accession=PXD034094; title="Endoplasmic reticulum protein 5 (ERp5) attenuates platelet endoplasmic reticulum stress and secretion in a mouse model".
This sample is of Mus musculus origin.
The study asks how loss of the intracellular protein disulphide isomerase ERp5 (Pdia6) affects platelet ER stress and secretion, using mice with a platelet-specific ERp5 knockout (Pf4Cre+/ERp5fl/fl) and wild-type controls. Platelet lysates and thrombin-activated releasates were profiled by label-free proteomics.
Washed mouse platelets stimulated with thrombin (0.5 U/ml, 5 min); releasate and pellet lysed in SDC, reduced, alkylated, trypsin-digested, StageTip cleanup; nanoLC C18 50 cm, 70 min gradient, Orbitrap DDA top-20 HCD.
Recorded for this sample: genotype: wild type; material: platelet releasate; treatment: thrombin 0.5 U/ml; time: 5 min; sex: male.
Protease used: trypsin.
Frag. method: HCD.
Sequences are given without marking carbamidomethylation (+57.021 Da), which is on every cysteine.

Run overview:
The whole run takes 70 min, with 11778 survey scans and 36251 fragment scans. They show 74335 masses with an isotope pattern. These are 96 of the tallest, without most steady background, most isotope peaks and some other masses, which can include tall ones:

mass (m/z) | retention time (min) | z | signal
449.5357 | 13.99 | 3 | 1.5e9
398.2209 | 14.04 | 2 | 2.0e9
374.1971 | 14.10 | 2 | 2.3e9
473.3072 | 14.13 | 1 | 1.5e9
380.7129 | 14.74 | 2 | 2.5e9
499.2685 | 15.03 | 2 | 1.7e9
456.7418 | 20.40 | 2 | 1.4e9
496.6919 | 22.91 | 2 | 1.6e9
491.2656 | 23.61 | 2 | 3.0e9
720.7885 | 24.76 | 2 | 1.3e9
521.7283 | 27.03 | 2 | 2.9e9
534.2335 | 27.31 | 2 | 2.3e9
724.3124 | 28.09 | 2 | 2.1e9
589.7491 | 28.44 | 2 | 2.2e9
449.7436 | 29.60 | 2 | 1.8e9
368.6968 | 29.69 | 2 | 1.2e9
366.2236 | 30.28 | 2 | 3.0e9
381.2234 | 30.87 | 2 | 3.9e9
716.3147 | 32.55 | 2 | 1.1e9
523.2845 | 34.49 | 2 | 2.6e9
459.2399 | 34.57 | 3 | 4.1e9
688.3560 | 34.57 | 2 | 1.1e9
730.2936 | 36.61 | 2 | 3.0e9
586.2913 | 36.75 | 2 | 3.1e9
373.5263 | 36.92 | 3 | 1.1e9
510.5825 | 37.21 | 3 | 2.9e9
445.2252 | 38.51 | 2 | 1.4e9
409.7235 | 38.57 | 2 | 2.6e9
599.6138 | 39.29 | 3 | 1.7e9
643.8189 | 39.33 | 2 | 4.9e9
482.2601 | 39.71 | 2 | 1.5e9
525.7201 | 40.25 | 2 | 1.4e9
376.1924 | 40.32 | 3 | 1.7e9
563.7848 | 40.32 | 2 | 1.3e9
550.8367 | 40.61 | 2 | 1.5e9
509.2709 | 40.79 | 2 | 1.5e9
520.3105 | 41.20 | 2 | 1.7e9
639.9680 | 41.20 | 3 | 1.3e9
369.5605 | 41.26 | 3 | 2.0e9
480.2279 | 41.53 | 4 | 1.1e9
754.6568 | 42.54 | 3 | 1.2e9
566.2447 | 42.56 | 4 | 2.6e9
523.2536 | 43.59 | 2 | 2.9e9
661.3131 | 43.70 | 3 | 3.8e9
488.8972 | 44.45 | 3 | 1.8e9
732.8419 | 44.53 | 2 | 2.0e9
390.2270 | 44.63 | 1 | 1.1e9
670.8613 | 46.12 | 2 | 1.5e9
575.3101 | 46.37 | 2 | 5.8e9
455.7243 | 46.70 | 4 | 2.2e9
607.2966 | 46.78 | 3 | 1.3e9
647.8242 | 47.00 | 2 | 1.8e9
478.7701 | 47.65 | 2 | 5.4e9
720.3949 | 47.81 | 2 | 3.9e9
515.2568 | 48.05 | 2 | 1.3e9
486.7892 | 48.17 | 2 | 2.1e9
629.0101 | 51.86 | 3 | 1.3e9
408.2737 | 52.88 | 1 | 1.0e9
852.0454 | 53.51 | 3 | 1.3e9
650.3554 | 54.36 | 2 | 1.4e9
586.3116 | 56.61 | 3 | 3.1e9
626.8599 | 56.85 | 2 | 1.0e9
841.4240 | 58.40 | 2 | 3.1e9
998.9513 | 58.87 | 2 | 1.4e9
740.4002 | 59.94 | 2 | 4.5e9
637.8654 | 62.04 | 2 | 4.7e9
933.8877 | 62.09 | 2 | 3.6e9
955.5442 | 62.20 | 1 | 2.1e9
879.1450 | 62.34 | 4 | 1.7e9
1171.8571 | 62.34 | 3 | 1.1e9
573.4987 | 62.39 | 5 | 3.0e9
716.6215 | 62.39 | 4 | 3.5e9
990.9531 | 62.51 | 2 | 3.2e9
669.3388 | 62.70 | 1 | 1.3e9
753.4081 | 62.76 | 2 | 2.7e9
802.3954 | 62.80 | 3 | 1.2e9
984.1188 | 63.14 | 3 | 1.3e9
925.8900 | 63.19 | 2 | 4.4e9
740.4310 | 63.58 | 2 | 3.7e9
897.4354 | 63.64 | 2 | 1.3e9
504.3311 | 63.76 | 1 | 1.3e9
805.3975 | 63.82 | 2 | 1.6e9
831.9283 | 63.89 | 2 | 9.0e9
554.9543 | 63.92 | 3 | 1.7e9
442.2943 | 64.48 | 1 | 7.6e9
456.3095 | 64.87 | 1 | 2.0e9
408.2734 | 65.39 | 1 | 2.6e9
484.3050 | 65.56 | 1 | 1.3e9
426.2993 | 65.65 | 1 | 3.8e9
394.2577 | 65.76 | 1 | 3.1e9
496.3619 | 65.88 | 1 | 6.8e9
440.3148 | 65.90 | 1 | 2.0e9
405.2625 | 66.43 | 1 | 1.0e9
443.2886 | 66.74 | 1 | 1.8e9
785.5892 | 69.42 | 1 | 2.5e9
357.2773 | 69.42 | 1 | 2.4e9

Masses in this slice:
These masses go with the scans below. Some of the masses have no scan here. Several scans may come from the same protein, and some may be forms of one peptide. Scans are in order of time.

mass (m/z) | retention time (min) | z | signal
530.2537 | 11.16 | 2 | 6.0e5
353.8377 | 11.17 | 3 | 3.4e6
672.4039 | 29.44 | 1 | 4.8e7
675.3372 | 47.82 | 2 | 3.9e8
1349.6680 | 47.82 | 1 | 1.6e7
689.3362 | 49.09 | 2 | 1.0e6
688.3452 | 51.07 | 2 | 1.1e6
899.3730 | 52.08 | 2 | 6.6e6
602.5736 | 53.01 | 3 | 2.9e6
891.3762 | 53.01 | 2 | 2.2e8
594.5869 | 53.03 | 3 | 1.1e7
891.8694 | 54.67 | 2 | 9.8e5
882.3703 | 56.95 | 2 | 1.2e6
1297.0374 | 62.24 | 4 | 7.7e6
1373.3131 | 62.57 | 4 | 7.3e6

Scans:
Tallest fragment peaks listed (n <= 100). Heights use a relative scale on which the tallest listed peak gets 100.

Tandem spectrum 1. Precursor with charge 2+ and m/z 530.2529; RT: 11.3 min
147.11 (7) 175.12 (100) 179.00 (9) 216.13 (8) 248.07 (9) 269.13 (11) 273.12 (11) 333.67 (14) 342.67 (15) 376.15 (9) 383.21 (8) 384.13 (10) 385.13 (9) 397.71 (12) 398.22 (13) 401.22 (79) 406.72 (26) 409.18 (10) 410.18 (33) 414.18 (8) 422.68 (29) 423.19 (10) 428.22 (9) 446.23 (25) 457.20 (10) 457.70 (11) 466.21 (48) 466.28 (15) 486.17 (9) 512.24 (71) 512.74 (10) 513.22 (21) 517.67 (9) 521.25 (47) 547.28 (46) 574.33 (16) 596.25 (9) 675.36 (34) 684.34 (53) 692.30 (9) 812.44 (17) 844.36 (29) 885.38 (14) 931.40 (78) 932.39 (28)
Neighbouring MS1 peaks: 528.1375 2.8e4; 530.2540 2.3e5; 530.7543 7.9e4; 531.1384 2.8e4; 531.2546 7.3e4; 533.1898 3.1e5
Best hit: KSCHTGVDR - confident, 99%
Peak annotations: 175.12 = y1 | 216.13 = b2 | 248.07 = internal SC | 273.12 = y2-NH3 | 333.67 = y6-H2O++ | 342.67 = y6++ | 385.13 = internal SCH | 414.18 = y7-NH3++ | 422.68 = y7++ | 428.22 = y4-H2O | 446.23 = y4 | 457.20 = y8-H2O++ | 457.70 = y8-NH3++ | 466.21 = y8++ | 513.22 = b4 | 521.25 = prec-H2O++ | 547.28 = y5 | 596.25 = b5-H2O | 684.34 = y6 | 844.36 = y7 | 885.38 = b8 | 931.40 = y8

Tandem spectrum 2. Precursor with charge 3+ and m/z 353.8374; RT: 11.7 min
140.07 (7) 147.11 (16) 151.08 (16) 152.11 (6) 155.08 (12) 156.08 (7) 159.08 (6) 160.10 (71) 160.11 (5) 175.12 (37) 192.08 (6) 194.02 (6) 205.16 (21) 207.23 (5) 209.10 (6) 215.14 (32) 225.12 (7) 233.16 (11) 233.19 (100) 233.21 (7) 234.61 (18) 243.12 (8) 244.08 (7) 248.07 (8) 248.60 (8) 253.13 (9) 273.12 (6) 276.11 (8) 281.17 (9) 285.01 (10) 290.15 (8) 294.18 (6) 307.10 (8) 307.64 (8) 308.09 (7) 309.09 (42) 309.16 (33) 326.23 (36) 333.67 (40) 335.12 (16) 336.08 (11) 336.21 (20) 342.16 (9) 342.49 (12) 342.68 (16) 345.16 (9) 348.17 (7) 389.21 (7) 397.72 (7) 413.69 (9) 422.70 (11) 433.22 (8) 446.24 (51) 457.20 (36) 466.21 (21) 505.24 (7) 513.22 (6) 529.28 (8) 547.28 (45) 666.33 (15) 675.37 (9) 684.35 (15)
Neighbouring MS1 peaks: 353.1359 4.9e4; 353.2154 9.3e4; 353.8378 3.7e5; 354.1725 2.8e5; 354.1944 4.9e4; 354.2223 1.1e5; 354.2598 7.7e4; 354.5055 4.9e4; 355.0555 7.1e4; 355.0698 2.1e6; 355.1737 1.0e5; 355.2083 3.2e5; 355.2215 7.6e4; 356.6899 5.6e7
Same neutral mass as scan 1, in a different charge state and at about the same time. The peaks in common include scan 1's b4, y1, y4, y5, y6, y6++, y7++ and y8++.
Best hit: KSCHTGVDR - confident, 99%
Peak annotations: 175.12 = y1 | 248.60 = b4-NH3++ | 273.12 = y2-NH3 | 290.15 = y2 | 307.64 = b5++ | 333.67 = y6-H2O++ | 342.68 = y6++ | 348.17 = a3 | 389.21 = y3 | 413.69 = y7-H2O++ | 422.70 = y7++ | 446.24 = y4 | 457.20 = y8-H2O++ | 466.21 = y8++ | 513.22 = b4 | 529.28 = y5-H2O | 547.28 = y5 | 666.33 = y6-H2O | 684.35 = y6

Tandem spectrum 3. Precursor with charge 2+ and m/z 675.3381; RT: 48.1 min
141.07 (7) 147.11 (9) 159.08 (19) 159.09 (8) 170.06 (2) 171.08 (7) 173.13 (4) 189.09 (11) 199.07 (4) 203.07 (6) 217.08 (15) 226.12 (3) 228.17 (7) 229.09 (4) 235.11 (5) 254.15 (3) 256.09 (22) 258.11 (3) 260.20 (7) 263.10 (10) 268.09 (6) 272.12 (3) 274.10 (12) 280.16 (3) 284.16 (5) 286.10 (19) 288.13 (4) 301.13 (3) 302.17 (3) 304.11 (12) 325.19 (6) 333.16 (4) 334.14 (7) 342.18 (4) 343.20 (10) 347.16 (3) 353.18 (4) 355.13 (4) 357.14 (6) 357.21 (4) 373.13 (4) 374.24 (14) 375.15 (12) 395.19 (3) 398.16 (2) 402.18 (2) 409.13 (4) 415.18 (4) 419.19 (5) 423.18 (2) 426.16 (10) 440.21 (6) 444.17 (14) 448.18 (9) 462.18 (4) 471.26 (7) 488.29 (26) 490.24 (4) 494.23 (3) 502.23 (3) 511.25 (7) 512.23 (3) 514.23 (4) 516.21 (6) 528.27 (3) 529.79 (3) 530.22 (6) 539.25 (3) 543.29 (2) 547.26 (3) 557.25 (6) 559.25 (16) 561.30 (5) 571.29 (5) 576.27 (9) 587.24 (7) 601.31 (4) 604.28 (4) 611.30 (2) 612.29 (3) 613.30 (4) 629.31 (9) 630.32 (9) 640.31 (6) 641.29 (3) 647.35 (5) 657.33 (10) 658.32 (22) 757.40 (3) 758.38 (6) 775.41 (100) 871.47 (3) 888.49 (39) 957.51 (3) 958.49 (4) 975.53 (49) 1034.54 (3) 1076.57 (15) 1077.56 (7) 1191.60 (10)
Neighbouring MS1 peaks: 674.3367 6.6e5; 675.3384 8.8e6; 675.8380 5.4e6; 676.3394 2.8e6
Best hit: ASDTSITWNNLK - confident, 99%
Peak annotations: 141.07 = b2-H2O | 147.11 = y1 | 159.08 = b2 | 159.09 = immonium W | 171.08 = internal TS-H2O | 189.09 = internal TS | 199.07 = internal DT-H2O | 203.07 = internal SD | 217.08 = internal DT | 229.09 = internal NN | 256.09 = b3-H2O | 260.20 = y2 | 274.10 = b3 | 284.16 = internal TSI-H2O | 286.10 = internal SDT-H2O | 288.13 = internal TW | 301.13 = internal WN | 302.17 = internal TSI | 304.11 = internal SDT | 342.18 = internal NNL | 347.16 = a4 | 357.14 = b4-H2O | 357.21 = y3-NH3 | 374.24 = y3 | 375.15 = b4 | 402.18 = internal TWN | 415.18 = internal WNN | 444.17 = b5-H2O | 462.18 = b5 | 488.29 = y4 | 557.25 = b6-H2O | 657.33 = y5-NH3 | 757.40 = y6-H2O | 758.38 = y6-NH3 | 775.41 = y6 | 871.47 = y7-NH3 | 888.49 = y7 | 957.51 = y8-H2O | 958.49 = y8-NH3 | 975.53 = y8 | 1076.57 = y9 | 1191.60 = y10

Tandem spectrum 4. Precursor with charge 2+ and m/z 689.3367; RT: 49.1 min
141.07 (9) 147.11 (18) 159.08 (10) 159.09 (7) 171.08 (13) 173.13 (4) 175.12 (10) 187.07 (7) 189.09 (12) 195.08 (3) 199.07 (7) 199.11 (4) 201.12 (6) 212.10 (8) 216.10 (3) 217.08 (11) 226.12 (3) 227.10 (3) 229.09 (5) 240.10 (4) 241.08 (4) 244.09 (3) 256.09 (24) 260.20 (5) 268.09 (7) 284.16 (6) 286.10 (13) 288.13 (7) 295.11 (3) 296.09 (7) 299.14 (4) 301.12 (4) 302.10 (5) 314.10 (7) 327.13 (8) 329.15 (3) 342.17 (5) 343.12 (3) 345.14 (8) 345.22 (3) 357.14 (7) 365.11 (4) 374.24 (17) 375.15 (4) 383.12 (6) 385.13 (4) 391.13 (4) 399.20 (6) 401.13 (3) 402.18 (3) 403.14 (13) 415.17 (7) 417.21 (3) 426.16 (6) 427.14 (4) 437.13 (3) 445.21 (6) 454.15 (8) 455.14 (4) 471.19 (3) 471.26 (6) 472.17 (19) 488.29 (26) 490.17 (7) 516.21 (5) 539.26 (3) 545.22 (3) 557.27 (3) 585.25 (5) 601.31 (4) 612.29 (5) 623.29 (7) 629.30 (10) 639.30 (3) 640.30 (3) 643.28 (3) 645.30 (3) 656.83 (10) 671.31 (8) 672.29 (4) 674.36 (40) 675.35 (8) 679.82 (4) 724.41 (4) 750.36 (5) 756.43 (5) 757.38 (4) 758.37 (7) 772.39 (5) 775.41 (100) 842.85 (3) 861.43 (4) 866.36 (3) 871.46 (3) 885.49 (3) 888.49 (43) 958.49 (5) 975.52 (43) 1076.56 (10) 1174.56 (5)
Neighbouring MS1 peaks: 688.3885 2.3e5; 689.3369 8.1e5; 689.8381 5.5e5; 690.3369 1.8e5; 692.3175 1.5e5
Against scan 3, this peptide measures about 28.00 Da heavier. Shared peaks include scan 3's y1, y2, y3, y4, y6, y7, y8 and y9. Shifted by that mass: scan 3's b2 to 187.07, b3 to 302.10, b4 to 403.14, b5 to 490.17.
Best hit: [+27.9949]-ASDTSITWNNLK - likely, 70%; or ASDT[+27.9949]SITWNNLK - unlikely, 15%
The peaks do not settle the modification site.
Peak annotations (best match): 147.11 = y1 | 159.08 = a2 | 159.09 = immonium W | 171.08 = internal TS-H2O | 173.13 = internal SI-CO | 187.07 = b2 | 189.09 = internal TS | 199.07 = internal DT-H2O | 201.12 = internal SI | 217.08 = internal DT | 229.09 = internal NN | 260.20 = y2 | 288.13 = internal TW | 302.10 = b3 | 374.24 = y3 | 375.15 = a4 | 385.13 = b4-H2O | 402.18 = internal TWN | 403.14 = b4 | 415.17 = internal WNN | 471.26 = y4-NH3 | 472.17 = b5-H2O | 488.29 = y4 | 490.17 = b5 | 585.25 = b6-H2O | 674.36 = y5 | 758.37 = y6-NH3 | 775.41 = y6 | 871.46 = y7-NH3 | 888.49 = y7 | 958.49 = y8-NH3 | 975.52 = y8 | 1076.56 = y9 | 1174.56 = y10-NH3

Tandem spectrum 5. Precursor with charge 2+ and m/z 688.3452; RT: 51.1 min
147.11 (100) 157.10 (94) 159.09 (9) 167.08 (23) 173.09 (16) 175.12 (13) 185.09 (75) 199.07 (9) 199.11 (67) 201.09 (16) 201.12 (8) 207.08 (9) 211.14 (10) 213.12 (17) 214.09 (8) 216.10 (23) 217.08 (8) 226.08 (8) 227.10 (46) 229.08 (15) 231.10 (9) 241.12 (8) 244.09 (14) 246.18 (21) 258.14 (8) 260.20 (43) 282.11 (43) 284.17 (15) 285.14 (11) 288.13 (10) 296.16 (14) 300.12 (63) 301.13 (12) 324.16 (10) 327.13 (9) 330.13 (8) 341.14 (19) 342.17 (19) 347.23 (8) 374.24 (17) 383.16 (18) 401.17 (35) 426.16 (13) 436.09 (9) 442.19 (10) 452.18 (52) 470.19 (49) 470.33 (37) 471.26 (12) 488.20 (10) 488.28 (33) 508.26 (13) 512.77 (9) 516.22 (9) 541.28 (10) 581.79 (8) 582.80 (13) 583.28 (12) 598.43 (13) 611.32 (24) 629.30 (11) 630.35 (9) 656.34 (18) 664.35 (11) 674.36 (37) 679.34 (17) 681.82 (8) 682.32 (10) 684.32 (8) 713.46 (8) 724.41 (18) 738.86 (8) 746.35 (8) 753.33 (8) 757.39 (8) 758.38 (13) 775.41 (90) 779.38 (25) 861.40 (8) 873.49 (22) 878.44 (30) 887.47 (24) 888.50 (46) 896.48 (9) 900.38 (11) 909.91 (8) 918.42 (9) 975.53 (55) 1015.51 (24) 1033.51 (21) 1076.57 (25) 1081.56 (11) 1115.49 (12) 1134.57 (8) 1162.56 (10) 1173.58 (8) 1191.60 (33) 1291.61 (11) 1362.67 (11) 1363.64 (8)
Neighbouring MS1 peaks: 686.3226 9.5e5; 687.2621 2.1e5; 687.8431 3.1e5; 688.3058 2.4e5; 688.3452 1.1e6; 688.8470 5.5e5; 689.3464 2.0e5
Against scan 3, the neutral mass is about 26.01 Da heavier. The peaks in common include scan 3's y2, y3, y4, y6, y7, y8, y9 and y10. Shifted by that mass: that scan's b2 to 185.09, b3 to 300.12, b4 to 401.17, b5 to 488.20.
Best hit: [+26.0157]-ASDTSITWNNLK - probable, 90%
Peak annotations: 147.11 = y1 | 157.10 = a2 | 159.09 = immonium W | 167.08 = b2-H2O | 185.09 = b2 | 199.07 = internal DT-H2O | 201.12 = internal SI | 217.08 = internal DT | 260.20 = y2 | 282.11 = b3-H2O | 288.13 = internal TW | 300.12 = b3 | 374.24 = y3 | 383.16 = b4-H2O | 401.17 = b4 | 470.19 = b5-H2O | 471.26 = y4-NH3 | 488.20 = b5 | 488.28 = y4 | 516.22 = internal TWNN | 674.36 = y5 | 679.34 = prec-H2O++ | 684.32 = b7-H2O | 757.39 = y6-H2O | 758.38 = y6-NH3 | 775.41 = y6 | 888.50 = y7 | 975.53 = y8 | 1076.57 = y9 | 1173.58 = y10-H2O | 1191.60 = y10

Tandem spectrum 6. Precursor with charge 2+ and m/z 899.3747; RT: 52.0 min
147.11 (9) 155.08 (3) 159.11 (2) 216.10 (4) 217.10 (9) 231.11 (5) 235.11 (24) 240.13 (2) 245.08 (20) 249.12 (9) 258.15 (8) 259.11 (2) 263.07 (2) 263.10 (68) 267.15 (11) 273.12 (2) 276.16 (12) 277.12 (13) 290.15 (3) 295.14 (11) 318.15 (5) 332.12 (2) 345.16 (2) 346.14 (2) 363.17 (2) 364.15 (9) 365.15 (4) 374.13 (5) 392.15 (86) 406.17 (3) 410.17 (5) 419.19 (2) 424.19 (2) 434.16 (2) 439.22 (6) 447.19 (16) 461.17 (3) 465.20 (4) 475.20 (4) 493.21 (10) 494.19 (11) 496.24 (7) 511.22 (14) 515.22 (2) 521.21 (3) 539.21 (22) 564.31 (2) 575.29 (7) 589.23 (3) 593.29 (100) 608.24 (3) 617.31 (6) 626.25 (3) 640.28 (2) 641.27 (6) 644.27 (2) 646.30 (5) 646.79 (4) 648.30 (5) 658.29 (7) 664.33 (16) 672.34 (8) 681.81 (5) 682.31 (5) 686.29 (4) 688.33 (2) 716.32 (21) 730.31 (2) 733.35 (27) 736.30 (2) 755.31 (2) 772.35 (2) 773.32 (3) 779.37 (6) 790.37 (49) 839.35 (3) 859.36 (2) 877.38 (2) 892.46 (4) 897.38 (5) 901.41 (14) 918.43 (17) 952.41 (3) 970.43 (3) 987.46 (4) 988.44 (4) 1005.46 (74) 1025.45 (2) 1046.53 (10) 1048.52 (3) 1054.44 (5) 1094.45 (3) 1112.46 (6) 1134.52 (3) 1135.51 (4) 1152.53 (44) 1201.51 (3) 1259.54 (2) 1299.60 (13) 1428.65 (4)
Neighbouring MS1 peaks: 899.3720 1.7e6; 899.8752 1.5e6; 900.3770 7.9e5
Best hit: no confident match

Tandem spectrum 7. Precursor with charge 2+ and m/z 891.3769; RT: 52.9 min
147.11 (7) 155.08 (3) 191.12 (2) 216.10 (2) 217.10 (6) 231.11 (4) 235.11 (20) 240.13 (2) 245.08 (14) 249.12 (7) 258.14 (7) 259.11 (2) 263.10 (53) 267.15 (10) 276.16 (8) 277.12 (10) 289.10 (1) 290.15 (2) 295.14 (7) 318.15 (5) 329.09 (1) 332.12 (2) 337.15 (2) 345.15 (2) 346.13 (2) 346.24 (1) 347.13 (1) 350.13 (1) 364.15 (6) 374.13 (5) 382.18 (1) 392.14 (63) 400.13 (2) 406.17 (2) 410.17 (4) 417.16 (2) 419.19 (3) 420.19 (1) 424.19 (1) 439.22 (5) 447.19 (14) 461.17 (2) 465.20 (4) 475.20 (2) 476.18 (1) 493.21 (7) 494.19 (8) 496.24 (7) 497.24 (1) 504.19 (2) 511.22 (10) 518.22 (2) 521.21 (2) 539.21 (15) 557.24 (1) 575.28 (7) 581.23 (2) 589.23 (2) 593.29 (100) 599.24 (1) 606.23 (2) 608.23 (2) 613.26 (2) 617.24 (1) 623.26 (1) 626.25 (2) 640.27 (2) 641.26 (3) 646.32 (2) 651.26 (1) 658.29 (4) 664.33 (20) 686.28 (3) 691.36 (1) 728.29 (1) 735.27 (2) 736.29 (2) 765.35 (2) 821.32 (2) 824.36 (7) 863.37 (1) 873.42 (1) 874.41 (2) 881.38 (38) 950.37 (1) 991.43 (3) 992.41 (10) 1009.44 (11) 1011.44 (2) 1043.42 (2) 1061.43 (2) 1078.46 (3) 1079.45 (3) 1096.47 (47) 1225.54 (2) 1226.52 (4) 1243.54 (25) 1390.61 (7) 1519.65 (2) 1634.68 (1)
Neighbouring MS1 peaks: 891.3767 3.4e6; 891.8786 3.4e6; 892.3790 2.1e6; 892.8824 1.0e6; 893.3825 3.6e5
Best hit: FDEFFSQGCAPGYEK - confident, 99%
Peak annotations: 147.11 = y1 | 155.08 = internal PG | 216.10 = internal SQ | 235.11 = a2 | 245.08 = internal DE | 249.12 = internal EF-CO | 258.14 = y2-H2O | 259.11 = internal EF-H2O | 263.10 = b2 | 267.15 = internal FF-CO | 276.16 = y2 | 277.12 = internal EF | 289.10 = internal GCA | 295.14 = internal FF | 318.15 = internal PGY | 332.12 = internal GYE-H2O | 350.13 = internal GYE | 364.15 = a3 | 374.13 = b3-H2O | 382.18 = internal FFS | 392.14 = b3 | 406.17 = internal EFF-H2O | 420.19 = internal FSQG | 424.19 = internal EFF | 439.22 = y3 | 447.19 = internal PGYE | 496.24 = y4 | 511.22 = a4 | 521.21 = b4-H2O | 539.21 = b4 | 575.28 = y5-H2O | 593.29 = y5 | 646.32 = y6-H2O | 658.29 = a5 | 664.33 = y6 | 686.28 = b5 | 824.36 = y7 | 863.37 = y8-H2O | 881.38 = y8 | 991.43 = y9-H2O | 992.41 = y9-NH3 | 1009.44 = y9 | 1078.46 = y10-H2O | 1079.45 = y10-NH3 | 1096.47 = y10 | 1225.54 = y11-H2O | 1226.52 = y11-NH3 | 1243.54 = y11 | 1390.61 = y12 | 1519.65 = y13 | 1634.68 = y14

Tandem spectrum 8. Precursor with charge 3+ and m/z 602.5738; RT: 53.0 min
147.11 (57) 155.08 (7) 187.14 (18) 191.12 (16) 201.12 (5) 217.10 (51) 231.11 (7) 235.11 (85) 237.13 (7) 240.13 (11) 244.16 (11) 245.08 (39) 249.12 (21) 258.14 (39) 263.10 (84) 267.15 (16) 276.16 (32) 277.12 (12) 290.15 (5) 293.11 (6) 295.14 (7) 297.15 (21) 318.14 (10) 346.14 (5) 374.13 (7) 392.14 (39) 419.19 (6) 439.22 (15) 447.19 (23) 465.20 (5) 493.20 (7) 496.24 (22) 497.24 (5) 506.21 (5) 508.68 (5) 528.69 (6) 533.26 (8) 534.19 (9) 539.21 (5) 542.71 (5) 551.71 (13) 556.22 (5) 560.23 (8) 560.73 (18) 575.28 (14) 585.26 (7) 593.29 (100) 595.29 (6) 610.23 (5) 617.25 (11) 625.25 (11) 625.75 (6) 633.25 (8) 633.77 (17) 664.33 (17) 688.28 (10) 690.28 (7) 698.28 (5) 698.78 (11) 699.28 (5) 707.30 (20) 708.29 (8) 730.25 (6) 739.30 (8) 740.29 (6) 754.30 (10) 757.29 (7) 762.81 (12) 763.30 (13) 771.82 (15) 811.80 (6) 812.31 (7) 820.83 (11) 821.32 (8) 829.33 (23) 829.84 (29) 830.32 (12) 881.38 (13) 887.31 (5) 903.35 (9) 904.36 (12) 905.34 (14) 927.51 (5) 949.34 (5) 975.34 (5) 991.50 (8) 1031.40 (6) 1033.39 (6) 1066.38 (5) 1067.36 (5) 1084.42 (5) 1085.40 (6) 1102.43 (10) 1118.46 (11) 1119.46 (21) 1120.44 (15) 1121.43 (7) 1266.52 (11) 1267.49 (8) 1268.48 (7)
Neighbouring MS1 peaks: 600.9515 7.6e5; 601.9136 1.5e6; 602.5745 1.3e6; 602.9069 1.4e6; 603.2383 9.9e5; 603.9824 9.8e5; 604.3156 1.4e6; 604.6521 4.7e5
Best hit: no confident match

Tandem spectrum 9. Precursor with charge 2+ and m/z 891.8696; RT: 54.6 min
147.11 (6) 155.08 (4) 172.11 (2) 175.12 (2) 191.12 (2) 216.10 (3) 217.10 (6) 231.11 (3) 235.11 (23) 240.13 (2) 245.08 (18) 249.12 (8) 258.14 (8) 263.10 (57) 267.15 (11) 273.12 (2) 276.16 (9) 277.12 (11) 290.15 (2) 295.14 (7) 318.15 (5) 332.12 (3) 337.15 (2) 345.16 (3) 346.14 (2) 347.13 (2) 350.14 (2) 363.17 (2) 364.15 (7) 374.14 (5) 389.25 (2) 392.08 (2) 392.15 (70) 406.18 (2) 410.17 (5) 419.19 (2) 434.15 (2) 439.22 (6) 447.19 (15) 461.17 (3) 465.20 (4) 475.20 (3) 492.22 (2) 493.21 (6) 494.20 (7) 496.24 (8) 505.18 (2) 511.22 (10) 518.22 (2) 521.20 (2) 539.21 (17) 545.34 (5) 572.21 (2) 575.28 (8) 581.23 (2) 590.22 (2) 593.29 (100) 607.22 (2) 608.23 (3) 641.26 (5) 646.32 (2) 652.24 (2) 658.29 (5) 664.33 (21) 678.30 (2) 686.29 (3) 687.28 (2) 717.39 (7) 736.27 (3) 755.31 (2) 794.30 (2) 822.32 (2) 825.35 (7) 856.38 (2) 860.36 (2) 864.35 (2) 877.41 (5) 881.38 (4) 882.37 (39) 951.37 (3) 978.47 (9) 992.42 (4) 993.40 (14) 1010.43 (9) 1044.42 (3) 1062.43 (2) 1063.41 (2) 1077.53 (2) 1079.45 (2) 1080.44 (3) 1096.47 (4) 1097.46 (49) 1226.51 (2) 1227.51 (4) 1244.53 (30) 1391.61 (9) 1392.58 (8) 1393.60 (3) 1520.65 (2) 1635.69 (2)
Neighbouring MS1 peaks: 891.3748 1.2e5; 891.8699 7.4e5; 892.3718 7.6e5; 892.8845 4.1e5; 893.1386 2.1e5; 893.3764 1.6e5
Best hit: no reliable match

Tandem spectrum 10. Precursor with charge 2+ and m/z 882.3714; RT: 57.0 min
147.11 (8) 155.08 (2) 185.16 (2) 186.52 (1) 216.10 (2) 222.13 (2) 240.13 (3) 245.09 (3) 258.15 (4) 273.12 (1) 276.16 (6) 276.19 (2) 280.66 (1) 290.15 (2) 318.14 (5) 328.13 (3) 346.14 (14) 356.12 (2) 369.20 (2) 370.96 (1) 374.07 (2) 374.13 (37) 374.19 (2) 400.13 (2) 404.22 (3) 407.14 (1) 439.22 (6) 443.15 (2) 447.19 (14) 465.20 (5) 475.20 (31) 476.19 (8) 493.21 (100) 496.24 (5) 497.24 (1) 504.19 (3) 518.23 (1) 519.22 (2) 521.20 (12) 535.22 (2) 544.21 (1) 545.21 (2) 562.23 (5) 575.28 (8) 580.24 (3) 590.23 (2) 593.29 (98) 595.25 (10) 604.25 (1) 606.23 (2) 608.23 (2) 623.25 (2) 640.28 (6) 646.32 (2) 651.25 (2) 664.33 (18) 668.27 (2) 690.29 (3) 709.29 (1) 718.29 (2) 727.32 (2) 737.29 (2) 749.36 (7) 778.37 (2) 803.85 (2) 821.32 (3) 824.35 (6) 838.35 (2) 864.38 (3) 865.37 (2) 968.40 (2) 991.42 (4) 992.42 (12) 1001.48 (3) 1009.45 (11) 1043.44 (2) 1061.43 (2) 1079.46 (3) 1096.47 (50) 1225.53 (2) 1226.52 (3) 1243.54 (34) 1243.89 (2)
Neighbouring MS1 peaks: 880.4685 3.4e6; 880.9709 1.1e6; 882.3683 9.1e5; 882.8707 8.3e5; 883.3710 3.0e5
Relative to scan 7, the neutral mass is about 18.01 Da lighter. The peaks in common include that scan's y2, y3, y4, y5, y6, y9, y10 and y11. Shifted by that mass: that scan's b2 to 245.09, b3 to 374.13, b4 to 521.20, b5 to 668.27.
Best hit: FD[-18.0106]EFFSQGCAPGYEK - likely, 75%; or FDE[-18.0106]FFSQGCAPGYEK - unlikely, 10%
The peaks do not settle the modification site.
Peak annotations (best match): 147.11 = y1 | 155.08 = internal PG | 216.10 = internal SQ | 245.09 = b2 | 258.15 = y2-H2O | 273.12 = internal SQG | 276.16 = y2 | 318.14 = internal PGY | 346.14 = a3 | 356.12 = b3-H2O | 374.13 = b3 | 439.22 = y3 | 447.19 = internal PGYE | 493.21 = a4 | 496.24 = y4 | 521.20 = b4 | 575.28 = y5-H2O | 593.29 = y5 | 640.28 = a5 | 646.32 = y6-H2O | 664.33 = y6 | 668.27 = b5 | 737.29 = b6-H2O | 991.42 = y9-H2O | 992.42 = y9-NH3 | 1009.45 = y9 | 1079.46 = y10-NH3 | 1096.47 = y10 | 1225.53 = y11-H2O | 1226.52 = y11-NH3 | 1243.54 = y11

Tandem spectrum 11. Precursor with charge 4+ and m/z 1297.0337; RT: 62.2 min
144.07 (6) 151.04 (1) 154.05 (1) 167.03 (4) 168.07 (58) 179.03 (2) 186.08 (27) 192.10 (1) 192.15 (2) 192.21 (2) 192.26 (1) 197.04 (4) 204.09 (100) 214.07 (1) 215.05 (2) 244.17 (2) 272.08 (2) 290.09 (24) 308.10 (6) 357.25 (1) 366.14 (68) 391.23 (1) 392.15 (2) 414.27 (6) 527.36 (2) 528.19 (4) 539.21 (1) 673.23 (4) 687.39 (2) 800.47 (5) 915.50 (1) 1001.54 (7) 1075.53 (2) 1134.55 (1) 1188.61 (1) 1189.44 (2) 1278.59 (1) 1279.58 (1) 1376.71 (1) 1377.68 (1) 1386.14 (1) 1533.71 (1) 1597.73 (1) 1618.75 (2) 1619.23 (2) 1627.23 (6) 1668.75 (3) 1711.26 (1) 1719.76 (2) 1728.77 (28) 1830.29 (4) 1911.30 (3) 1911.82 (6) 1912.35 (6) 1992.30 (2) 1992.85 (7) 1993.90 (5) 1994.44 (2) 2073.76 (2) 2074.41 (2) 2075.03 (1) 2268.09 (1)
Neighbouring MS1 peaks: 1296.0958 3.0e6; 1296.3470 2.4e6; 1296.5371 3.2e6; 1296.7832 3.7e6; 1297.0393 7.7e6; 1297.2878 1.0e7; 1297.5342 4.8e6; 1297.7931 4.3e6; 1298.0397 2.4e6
Best hit: FDEFFSQGCAPGYEKN[+1929.6719]STLCDLCIGPLK isolated at M+2 - probable, 90%
Peak annotations: 144.07 = ox HexNAc fragment | 168.07 = ox HexNAc-2H2O | 186.08 = ox HexNAc-H2O | 204.09 = ox HexNAc | 290.09 = ox NeuGc-H2O | 308.10 = ox NeuGc | 357.25 = y3 | 366.14 = ox HexHexNAc | 392.15 = b3 | 414.27 = y4 | 527.36 = y5 | 528.19 = ox Hex2HexNAc | 539.21 = b4 | 687.39 = y6 | 800.47 = y7 | 915.50 = y8 | 1075.53 = y9 | 1188.61 = y10 | 1627.23 = Y0++ | 1728.77 = Y1++

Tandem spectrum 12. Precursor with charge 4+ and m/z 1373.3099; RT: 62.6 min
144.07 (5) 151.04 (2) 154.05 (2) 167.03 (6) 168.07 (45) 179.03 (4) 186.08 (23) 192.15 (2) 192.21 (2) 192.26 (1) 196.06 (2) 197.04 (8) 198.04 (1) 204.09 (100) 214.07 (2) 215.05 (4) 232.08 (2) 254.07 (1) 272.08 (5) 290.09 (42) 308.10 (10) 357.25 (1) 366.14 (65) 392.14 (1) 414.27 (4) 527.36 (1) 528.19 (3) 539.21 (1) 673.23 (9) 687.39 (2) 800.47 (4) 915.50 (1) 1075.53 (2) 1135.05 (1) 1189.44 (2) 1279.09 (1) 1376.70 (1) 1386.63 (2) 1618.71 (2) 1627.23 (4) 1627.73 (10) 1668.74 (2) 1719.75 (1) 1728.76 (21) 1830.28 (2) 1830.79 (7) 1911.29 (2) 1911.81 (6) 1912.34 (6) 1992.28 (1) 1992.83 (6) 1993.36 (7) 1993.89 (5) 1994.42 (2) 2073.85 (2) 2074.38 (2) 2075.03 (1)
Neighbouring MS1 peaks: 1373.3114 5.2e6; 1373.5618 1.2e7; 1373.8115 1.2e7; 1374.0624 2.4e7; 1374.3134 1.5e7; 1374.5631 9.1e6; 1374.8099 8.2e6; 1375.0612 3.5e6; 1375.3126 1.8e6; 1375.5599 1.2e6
Best hit: FDEFFSQGCAPGYEKN[+2236.7623]STLCDLCIGPLK - probable, 90%
Peak annotations: 144.07 = ox HexNAc fragment | 168.07 = ox HexNAc-2H2O | 186.08 = ox HexNAc-H2O | 204.09 = ox HexNAc | 290.09 = ox NeuGc-H2O | 308.10 = ox NeuGc | 357.25 = y3 | 366.14 = ox HexHexNAc | 392.14 = b3 | 414.27 = y4 | 527.36 = y5 | 528.19 = ox Hex2HexNAc | 539.21 = b4 | 687.39 = y6 | 800.47 = y7 | 915.50 = y8 | 1075.53 = y9 | 1376.70 = y12 | 1627.23 = Y0++ | 1627.73 = Y0++ iso1 | 1728.76 = Y1++

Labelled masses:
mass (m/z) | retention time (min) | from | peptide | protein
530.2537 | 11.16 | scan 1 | KSCHTGVDR | Tf
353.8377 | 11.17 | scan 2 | KSCHTGVDR | Tf
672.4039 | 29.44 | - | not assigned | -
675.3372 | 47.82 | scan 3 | ASDTSITWNNLK | Tf
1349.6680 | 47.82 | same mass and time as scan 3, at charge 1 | ASDTSITWNNLK | Tf
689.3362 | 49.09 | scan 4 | [+27.9949]-ASDTSITWNNLK (site uncertain) | Tf
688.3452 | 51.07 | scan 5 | [+26.0157]-ASDTSITWNNLK | Tf
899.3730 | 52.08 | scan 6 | not assigned | -
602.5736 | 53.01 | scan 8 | not assigned | -
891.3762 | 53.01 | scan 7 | FDEFFSQGCAPGYEK | Tf
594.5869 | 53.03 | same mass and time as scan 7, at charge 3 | FDEFFSQGCAPGYEK | Tf
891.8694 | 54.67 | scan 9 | not assigned | -
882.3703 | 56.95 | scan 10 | FD[-18.0106]EFFSQGCAPGYEK (site uncertain) | Tf
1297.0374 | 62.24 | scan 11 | FDEFFSQGCAPGYEKN[+1929.6719]STLCDLCIGPLK isolated at M+2 | Tf
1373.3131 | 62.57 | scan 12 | FDEFFSQGCAPGYEKN[+2236.7623]STLCDLCIGPLK | Tf

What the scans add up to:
- Scans 1, 2, 3, 4, 5, 7, 10, 11 and 12: 4 peptides of Serotransferrin (Tf, Q921I1). These scans cover residues 456-467, 470-478 and 498-525 of its 697 residues.